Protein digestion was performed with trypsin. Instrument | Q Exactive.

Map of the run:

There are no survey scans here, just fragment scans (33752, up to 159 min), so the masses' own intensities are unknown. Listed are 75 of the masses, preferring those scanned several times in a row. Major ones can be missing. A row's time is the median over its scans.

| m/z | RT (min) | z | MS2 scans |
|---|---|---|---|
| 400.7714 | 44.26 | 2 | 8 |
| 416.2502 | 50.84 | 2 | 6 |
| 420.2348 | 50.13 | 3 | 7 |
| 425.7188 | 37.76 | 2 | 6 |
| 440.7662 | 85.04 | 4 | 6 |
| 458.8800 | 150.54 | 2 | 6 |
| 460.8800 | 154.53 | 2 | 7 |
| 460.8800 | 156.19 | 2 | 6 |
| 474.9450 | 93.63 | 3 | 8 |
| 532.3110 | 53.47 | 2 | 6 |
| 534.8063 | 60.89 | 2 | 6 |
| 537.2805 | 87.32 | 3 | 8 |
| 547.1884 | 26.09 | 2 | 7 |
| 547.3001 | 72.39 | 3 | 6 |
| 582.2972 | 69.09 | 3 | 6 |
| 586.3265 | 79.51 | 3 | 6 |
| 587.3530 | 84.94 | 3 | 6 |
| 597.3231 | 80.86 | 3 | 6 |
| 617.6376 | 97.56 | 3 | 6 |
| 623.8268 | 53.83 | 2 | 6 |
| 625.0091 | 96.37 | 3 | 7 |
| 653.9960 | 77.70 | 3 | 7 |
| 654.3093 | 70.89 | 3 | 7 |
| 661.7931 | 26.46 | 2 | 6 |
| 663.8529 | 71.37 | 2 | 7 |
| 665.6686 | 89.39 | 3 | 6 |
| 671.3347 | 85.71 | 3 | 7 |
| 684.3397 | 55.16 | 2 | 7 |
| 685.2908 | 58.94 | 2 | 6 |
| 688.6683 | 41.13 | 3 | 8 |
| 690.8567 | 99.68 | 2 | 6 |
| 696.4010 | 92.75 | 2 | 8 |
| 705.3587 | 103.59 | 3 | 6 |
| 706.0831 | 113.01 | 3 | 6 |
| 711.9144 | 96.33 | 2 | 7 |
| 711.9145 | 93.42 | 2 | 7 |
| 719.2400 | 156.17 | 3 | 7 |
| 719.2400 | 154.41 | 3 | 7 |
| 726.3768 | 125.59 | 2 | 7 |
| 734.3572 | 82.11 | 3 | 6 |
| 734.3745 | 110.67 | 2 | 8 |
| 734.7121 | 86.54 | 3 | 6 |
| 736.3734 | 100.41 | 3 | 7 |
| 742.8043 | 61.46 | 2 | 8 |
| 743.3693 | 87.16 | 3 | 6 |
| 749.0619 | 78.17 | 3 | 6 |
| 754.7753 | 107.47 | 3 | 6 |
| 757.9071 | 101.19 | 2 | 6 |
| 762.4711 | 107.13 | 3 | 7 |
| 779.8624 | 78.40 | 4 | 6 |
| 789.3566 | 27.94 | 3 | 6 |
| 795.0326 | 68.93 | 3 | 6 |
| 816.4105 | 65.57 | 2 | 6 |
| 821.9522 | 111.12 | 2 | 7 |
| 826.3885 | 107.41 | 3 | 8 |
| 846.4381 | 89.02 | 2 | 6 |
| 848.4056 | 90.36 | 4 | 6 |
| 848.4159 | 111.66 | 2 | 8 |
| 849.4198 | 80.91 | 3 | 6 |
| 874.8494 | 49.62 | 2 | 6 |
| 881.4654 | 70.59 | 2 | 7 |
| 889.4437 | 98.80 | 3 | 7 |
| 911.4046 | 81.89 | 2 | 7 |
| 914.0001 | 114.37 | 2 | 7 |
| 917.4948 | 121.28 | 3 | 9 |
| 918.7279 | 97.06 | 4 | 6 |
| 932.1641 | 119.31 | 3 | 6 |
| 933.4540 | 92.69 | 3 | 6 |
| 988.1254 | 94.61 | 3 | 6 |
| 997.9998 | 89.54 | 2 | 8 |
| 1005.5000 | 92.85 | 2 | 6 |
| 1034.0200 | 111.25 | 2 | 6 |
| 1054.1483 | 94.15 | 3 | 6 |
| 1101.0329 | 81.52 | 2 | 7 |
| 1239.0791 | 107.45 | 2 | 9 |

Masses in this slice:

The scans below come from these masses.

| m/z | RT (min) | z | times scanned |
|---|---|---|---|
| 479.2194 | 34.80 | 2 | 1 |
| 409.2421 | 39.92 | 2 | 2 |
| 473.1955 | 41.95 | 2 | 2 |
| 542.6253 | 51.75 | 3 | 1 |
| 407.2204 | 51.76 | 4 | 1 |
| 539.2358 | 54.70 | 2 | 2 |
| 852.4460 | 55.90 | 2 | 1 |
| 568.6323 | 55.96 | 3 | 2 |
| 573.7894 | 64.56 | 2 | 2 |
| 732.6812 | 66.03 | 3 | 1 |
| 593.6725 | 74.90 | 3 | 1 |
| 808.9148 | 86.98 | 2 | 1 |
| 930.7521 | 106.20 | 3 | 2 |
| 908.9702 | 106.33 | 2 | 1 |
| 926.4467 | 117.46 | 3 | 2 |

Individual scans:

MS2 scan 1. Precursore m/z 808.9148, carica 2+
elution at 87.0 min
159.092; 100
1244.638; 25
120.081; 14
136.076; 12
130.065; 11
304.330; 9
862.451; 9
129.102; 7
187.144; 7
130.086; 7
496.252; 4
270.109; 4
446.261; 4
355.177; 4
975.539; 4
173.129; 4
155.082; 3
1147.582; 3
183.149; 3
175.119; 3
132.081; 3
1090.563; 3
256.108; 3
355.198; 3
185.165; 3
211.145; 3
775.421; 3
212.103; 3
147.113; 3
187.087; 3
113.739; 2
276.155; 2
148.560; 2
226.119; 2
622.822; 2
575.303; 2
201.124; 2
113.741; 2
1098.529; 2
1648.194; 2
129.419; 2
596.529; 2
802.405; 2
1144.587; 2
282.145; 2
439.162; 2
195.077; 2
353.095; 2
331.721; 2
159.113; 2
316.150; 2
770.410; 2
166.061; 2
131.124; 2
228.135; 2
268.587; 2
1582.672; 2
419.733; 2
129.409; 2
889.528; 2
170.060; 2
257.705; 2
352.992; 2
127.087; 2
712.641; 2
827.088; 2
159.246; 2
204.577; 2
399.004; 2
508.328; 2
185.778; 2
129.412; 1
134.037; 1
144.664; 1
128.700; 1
Rank 1: VSWPGDLSSLEGLEK [99%]
Fragment matches: 127.09 internal-PG-28; 129.10 y1-18; 130.09 y1-17; 147.11 y1; 155.08 internal-PG; 159.09 imm(W); 159.11 a2; 173.13 internal-LS-28; 201.12 internal-LS; 270.11 internal-PGD; 276.16 y2; 316.15 internal-DLS; 355.18 b3-18; 446.26 y4; 575.30 y5; 622.82 y12^2; 775.42 y7; 862.45 y8; 975.54 y9; 1090.56 y10; 1147.58 y11; 1244.64 y12

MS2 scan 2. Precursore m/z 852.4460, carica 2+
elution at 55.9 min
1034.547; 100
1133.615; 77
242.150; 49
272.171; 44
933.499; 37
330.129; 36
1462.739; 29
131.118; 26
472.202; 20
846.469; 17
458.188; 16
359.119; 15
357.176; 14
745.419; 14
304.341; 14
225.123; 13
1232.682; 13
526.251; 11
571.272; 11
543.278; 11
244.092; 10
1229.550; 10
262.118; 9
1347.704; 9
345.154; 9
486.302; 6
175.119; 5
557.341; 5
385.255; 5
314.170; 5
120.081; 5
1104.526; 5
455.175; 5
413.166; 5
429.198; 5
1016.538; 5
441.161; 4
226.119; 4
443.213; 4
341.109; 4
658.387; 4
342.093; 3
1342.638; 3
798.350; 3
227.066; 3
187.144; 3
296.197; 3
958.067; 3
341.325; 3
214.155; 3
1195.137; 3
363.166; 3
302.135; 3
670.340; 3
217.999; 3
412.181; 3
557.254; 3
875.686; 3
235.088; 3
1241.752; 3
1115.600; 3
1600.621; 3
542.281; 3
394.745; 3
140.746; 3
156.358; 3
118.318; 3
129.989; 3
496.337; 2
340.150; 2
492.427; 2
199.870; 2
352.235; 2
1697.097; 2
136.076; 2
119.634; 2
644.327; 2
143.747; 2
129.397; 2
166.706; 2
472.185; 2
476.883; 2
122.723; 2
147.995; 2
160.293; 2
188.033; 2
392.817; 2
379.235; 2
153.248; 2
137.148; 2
Rank 1: LQDDVVTSTSTATIPR [99%]
Fragment matches: 175.12 y1; 214.16 a2; 225.12 b2-17; 242.15 b2; 244.09 internal-QD; 272.17 y2; 314.17 internal-DVV; 330.13 internal-DDV; 340.15 b3-17; 357.18 b3; 359.12 internal-QDD; 385.26 y3; 429.20 internal-DDVV; 455.18 b4-17; 458.19 internal-QDDV; 472.20 b4; 486.30 y4; 543.28 a5; 557.34 y5; 571.27 b5; 658.39 y6; 670.34 b6; 745.42 y7; 846.47 y8; 933.50 y9; 1016.54 y10-18; 1034.55 y10; 1115.60 y11-18; 1133.62 y11; 1232.68 y12; 1347.70 y13; 1462.74 y14

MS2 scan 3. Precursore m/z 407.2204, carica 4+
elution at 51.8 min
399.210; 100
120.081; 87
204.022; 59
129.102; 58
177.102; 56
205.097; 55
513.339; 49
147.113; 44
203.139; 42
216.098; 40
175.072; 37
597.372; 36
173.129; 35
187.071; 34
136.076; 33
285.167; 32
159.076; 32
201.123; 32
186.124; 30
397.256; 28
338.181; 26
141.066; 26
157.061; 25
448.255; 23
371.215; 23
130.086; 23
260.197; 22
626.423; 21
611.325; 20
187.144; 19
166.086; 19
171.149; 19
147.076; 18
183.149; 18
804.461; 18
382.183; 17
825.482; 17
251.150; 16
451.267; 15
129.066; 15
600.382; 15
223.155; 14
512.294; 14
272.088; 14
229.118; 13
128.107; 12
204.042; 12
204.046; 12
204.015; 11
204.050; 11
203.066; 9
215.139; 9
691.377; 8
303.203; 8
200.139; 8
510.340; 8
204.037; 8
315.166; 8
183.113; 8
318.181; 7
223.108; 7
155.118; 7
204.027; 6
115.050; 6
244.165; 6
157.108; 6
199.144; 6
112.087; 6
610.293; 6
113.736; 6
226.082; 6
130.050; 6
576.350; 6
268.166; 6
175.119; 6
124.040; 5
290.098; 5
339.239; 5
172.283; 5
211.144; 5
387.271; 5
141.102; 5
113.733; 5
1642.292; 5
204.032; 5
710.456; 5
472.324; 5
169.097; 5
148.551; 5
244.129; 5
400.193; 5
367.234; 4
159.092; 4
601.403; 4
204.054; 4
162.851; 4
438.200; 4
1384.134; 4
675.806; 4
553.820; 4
Rank 1: RQNLDSSDISIHLK [99%]
Fragment matches: 112.09 imm(R-17); 129.10 y1-18; 130.09 y1-17; 147.11 y1; 260.20 y2; 272.09 internal-DSS-18; 285.17 b2; 290.10 internal-DSS; 338.18 internal-SIH; 371.22 a3; 382.18 b3-17; 397.26 y3; 399.21 b3; 451.27 internal-ISIH; 510.34 y4; 512.29 b4; 597.37 y5; 610.29 b5-17; 710.46 y6; 825.48 y7

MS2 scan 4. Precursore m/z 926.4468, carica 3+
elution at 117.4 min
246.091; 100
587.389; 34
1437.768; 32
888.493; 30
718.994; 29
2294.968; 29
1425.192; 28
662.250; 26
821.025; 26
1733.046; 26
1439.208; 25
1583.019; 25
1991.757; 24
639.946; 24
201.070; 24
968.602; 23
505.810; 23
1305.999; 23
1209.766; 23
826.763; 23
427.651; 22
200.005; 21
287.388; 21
Rank 1: not identified

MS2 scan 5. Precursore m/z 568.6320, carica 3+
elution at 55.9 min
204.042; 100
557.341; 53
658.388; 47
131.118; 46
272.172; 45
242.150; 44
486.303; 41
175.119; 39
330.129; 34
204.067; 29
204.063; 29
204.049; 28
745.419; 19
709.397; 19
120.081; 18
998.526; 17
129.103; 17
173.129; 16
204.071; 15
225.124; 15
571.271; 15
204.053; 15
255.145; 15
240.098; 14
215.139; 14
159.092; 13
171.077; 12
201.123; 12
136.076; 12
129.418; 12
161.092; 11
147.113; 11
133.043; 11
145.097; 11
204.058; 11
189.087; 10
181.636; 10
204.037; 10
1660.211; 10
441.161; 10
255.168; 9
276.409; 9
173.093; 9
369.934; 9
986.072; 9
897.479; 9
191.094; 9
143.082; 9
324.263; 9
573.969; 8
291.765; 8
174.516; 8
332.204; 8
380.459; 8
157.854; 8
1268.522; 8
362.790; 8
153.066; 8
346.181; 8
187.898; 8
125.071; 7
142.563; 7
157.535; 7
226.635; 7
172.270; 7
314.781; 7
The same neutral mass as scan 2, at another charge and at about the same time. The peaks in common include scan 2's b2, b5, y1, y2, y4, y5, y6 and y7.
Rank 1: LQDDVVTSTSTATIPR [99%]
Fragment matches: 175.12 y1; 225.12 b2-17; 242.15 b2; 255.15 y2-17; 272.17 y2; 330.13 internal-DDV; 486.30 y4; 557.34 y5; 571.27 b5; 658.39 y6; 745.42 y7

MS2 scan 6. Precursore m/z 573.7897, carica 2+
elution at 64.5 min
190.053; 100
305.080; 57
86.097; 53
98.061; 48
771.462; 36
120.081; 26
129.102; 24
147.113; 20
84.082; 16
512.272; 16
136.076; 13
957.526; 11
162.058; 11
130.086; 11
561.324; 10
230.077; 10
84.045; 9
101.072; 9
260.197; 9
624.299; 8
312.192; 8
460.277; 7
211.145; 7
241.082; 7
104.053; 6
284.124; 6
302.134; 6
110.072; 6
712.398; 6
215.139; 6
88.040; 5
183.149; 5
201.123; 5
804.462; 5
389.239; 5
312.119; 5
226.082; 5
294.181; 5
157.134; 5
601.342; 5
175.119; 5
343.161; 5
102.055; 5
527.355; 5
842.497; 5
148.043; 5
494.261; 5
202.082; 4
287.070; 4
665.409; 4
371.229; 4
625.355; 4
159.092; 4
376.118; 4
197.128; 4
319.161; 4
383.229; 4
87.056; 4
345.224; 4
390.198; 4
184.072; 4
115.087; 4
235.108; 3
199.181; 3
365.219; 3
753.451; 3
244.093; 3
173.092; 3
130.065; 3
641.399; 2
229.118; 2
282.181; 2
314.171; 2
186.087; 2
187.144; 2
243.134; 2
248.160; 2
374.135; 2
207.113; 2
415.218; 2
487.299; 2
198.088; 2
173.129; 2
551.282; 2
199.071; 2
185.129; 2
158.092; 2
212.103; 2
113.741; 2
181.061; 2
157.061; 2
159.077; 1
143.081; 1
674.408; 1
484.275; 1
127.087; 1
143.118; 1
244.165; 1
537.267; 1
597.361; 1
Rank 1: [+42.0106]-M[+15.9949]DAPLTAELK [99%]
Fragment matches: 84.05 imm(E-18); 84.08 imm(K-17); 86.10 imm(L/I); 88.04 imm(D); 102.06 imm(E); 104.05 imm(M); 129.10 y1-18; 130.09 y1-17; 147.11 y1; 162.06 a1; 173.09 internal-TA; 183.15 internal-PL-28; 187.14 internal-LT-28; 190.05 b1; 197.13 internal-LT-18; 211.15 internal-PL; 215.14 internal-LT; 241.08 b2-64; 243.13 internal-EL; 260.20 y2; 282.18 internal-APL; 284.12 internal-DAP; 287.07 b2-18; 294.18 internal-PLT-18; 302.13 internal-TAE; 305.08 b2; 312.12 b3-64; 312.19 internal-PLT; 314.17 internal-AEL; 371.23 y3-18; 376.12 b3; 383.23 internal-APLT; 389.24 y3; 415.22 internal-LTAE; 460.28 y4; 512.27 internal-PLTAE; 561.32 y5; 625.36 internal-PLTAEL; 674.41 y6; 753.45 y7-18; 771.46 y7; 842.50 y8; 957.53 y9

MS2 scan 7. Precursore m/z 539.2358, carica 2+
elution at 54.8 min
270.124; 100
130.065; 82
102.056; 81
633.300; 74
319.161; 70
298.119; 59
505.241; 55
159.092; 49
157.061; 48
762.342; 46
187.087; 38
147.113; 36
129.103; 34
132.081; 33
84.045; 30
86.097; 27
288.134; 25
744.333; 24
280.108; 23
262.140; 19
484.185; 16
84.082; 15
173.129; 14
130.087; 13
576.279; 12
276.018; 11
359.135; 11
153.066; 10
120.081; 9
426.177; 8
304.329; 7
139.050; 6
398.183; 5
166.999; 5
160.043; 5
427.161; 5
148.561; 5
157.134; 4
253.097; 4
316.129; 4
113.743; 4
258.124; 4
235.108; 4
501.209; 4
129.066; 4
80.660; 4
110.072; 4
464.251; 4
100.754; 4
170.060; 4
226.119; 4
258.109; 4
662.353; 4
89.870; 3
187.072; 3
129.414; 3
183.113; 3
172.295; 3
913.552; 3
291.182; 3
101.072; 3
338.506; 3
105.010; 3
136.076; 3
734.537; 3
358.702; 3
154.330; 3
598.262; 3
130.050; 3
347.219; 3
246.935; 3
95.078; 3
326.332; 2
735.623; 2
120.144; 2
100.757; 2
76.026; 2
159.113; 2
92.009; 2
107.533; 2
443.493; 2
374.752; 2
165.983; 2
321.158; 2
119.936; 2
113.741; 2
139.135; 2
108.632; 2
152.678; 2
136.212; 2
Rank 1: EWEGAWGDK [99%]
Fragment matches: 84.05 imm(E-18); 84.08 imm(K-17); 101.07 internal-GA-28; 102.06 a1; 129.07 internal-GA; 129.10 y1-18; 130.09 y1-17; 147.11 y1; 159.09 imm(W); 187.07 internal-EG; 258.11 internal-EGA; 258.12 internal-AW; 262.14 y2; 288.13 a2; 298.12 b2-18; 316.13 b2; 319.16 y3; 359.14 internal-WGD; 427.16 b3-18; 484.19 b4-18; 505.24 y4; 576.28 y5; 633.30 y6; 744.33 y7-18; 762.34 y7

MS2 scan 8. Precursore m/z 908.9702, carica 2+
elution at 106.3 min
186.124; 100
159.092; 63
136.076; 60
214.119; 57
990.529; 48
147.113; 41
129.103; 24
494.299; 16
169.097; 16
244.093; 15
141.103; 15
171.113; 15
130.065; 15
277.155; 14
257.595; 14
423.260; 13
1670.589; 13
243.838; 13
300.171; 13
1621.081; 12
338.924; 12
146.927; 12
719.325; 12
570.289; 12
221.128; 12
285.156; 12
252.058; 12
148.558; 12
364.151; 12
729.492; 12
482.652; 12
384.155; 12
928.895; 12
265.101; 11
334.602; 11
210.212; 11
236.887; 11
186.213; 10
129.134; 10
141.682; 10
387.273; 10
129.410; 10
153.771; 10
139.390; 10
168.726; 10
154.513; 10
Rank 1: NVADGLAWGYYLAYLK [90%]
Fragment matches: 129.10 y1-18; 136.08 imm(Y); 147.11 y1; 159.09 imm(W); 171.11 internal-VA; 186.12 a2; 214.12 b2; 244.09 internal-ADG; 277.16 internal-YL; 285.16 b3; 384.16 internal-GYY; 423.26 y3; 494.30 y4; 570.29 b6; 990.53 y8

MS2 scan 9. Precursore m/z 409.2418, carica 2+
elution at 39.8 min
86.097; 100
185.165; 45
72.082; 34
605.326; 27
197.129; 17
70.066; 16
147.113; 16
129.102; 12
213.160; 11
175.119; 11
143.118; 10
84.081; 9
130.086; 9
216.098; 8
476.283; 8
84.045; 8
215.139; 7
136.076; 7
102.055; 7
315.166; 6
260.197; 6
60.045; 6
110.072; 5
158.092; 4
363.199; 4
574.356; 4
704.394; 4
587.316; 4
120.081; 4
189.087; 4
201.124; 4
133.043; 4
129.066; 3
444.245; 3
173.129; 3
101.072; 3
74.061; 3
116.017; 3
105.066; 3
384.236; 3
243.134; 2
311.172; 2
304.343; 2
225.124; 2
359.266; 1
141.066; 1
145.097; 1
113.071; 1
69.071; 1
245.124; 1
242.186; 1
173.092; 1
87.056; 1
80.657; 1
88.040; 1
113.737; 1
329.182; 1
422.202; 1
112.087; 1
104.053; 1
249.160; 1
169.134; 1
Rank 1: LVELTSR [85%]
Fragment matches: 60.05 imm(S); 72.08 imm(V); 74.06 imm(T); 84.05 imm(E-18); 86.10 imm(L/I); 102.06 imm(E); 112.09 imm(R-17); 158.09 y1-17; 175.12 y1; 185.17 a2; 189.09 internal-TS; 197.13 internal-LT-18; 213.16 b2; 215.14 internal-LT; 225.12 internal-EL-18; 243.13 internal-EL; 245.12 y2-17; 363.20 y3; 476.28 y4; 587.32 y5-18; 605.33 y5; 704.39 y6

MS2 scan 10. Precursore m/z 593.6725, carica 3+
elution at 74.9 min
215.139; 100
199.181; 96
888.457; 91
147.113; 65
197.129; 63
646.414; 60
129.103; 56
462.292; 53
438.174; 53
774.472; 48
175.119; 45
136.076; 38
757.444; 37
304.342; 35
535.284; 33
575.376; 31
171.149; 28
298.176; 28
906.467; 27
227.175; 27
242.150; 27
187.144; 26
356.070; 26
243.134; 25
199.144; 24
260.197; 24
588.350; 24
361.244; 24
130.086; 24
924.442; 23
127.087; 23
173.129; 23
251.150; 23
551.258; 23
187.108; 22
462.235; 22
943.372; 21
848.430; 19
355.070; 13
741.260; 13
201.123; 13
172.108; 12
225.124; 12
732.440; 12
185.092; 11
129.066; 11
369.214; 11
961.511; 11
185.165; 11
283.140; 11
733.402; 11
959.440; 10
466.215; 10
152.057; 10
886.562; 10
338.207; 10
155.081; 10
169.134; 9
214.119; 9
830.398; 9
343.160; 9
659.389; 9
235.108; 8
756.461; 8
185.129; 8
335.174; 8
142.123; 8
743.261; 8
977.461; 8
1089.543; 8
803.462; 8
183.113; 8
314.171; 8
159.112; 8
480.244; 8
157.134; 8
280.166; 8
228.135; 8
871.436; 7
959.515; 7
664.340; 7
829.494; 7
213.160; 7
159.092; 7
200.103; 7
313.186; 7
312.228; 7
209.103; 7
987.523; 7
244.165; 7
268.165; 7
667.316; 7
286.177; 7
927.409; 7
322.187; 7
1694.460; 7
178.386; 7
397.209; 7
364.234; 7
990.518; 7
Rank 1: ELLLHANDVQALTTIK [99%]
Fragment matches: 129.10 y1-18; 130.09 y1-17; 147.11 y1; 215.14 a2; 225.12 b2-18; 243.13 b2; 260.20 y2; 268.17 internal-ALT-18; 286.18 internal-ALT; 313.19 internal-QAL; 322.19 internal-LHA; 338.21 b3-18; 343.16 internal-DVQ; 361.24 y3; 364.23 internal-LLH; 438.17 internal-HAND; 462.29 y4; 575.38 y5; 588.35 b5-18; 646.41 y6; 659.39 b6-18; 756.46 y7-18; 757.44 y7-17; 774.47 y7; 888.46 b8-18; 906.47 b8; 987.52 b9-18

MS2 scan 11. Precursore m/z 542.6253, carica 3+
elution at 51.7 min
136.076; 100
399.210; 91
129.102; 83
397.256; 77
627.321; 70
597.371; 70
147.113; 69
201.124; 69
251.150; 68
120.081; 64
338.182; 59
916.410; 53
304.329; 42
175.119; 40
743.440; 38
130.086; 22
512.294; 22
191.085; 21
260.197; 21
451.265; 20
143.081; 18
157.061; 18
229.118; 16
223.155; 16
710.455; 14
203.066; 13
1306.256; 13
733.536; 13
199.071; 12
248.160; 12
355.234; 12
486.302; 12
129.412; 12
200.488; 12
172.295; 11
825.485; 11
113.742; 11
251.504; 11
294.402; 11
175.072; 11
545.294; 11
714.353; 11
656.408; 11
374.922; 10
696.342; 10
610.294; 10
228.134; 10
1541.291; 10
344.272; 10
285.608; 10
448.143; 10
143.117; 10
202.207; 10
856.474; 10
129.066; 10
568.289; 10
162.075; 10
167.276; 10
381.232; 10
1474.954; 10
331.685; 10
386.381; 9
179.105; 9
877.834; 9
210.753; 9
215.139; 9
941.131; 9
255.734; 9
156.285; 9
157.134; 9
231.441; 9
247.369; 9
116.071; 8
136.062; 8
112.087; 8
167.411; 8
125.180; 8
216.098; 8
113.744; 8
The same neutral mass as scan 3, at another charge and at about the same time. Shared peaks include scan 3's b3, b4, y1, y2, y3, y5, y6 and y7.
Rank 1: RQNLDSSDISIHLK [99%]
Fragment matches: 112.09 imm(R-17); 129.10 y1-18; 130.09 y1-17; 147.11 y1; 260.20 y2; 338.18 internal-SIH; 397.26 y3; 399.21 b3; 451.27 internal-ISIH; 512.29 b4; 597.37 y5; 610.29 b5-17; 627.32 b5; 696.34 b6-18; 710.46 y6; 714.35 b6; 825.49 y7; 916.41 b8

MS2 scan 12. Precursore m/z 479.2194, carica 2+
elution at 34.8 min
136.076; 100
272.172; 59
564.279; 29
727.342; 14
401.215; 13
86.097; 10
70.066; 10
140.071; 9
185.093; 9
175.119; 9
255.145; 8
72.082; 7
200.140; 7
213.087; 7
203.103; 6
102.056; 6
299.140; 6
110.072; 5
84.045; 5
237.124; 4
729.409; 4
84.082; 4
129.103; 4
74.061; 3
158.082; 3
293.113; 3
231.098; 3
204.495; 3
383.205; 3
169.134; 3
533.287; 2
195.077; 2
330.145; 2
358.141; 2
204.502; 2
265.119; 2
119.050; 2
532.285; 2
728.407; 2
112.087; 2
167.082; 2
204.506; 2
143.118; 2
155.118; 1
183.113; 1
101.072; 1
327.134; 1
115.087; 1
Rank 1: not identified

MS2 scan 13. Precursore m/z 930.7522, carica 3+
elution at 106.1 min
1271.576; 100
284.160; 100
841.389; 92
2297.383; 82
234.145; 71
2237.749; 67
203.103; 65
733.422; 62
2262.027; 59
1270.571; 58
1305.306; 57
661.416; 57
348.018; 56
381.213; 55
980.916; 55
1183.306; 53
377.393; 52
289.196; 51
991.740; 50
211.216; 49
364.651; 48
Rank 1: unidentified

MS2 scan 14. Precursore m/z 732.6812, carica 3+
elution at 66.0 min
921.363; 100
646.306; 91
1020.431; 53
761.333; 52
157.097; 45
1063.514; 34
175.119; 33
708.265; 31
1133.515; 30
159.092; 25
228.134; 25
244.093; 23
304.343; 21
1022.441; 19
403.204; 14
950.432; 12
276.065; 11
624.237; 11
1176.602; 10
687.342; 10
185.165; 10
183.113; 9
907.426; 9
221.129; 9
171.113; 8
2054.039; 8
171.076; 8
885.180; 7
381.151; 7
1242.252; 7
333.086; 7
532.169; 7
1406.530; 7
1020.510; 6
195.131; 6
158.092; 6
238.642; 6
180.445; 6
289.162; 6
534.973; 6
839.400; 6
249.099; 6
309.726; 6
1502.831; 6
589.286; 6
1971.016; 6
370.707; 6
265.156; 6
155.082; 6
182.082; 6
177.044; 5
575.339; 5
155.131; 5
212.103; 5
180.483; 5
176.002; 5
Rank 1: GVAVDQHDQLLVC[+57.0215]DGWNNR [99%]
Fragment matches: 157.10 b2; 158.09 y1-17; 159.09 imm(W); 171.11 internal-VA; 175.12 y1; 228.13 b3; 244.09 internal-DQ; 276.07 internal-C[+57.0215]D; 289.16 y2; 333.09 internal-C[+57.0215]DG; 381.15 internal-DQH; 403.20 y3; 589.29 y4; 646.31 y5; 761.33 y6; 921.36 y7; 950.43 b9; 1020.43 y8; 1063.51 b10; 1133.52 y9; 1176.60 b11

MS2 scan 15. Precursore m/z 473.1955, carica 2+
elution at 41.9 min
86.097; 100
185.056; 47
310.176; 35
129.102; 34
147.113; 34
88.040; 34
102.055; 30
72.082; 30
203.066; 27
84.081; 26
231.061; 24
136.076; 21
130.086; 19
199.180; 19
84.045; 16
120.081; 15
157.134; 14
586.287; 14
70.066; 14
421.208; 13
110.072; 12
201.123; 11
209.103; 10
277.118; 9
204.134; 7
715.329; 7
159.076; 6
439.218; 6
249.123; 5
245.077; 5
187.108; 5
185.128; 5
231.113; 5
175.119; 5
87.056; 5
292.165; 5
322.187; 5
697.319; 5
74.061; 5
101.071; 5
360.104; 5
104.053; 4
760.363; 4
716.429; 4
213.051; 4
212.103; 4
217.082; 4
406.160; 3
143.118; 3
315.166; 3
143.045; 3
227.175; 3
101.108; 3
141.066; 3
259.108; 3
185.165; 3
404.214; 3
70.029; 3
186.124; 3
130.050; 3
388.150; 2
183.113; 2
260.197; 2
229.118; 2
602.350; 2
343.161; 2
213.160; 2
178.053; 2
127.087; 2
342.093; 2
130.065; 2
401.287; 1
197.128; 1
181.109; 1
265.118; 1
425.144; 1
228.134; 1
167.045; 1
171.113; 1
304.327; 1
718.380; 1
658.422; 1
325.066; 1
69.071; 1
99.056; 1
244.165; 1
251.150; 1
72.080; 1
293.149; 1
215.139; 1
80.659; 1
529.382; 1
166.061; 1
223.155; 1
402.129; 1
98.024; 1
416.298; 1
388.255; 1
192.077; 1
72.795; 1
Rank 1: DDEFEYK [99%]
Fragment matches: 84.05 imm(E-18); 84.08 imm(K-17); 88.04 a1; 101.11 imm(K); 102.06 imm(E); 120.08 imm(F); 129.10 y1-18; 130.09 y1-17; 136.08 imm(Y); 147.11 y1; 203.07 a2; 213.05 b2-18; 231.06 b2; 292.17 y2-18; 293.15 y2-17; 310.18 y2; 342.09 b3-18; 360.10 b3; 388.15 internal-EFE-18; 406.16 internal-EFE; 421.21 y3-18; 439.22 y3; 586.29 y4; 697.32 y5-18; 715.33 y5

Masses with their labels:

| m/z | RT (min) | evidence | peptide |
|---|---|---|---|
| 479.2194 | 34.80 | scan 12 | not assigned |
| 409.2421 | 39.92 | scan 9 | LVELTSR |
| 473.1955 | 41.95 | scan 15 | DDEFEYK |
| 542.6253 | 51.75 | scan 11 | RQNLDSSDISIHLK |
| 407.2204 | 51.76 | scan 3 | RQNLDSSDISIHLK |
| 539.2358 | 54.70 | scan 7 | EWEGAWGDK |
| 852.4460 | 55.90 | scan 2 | LQDDVVTSTSTATIPR |
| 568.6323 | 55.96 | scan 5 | LQDDVVTSTSTATIPR |
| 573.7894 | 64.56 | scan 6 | [+42.0106]-M[+15.9949]DAPLTAELK |
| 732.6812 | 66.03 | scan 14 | GVAVDQHDQLLVC[+57.0215]DGWNNR |
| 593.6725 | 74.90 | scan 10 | ELLLHANDVQALTTIK |
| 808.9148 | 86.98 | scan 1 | VSWPGDLSSLEGLEK |
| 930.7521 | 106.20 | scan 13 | not assigned |
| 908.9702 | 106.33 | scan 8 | NVADGLAWGYYLAYLK |
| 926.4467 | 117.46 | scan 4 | not assigned |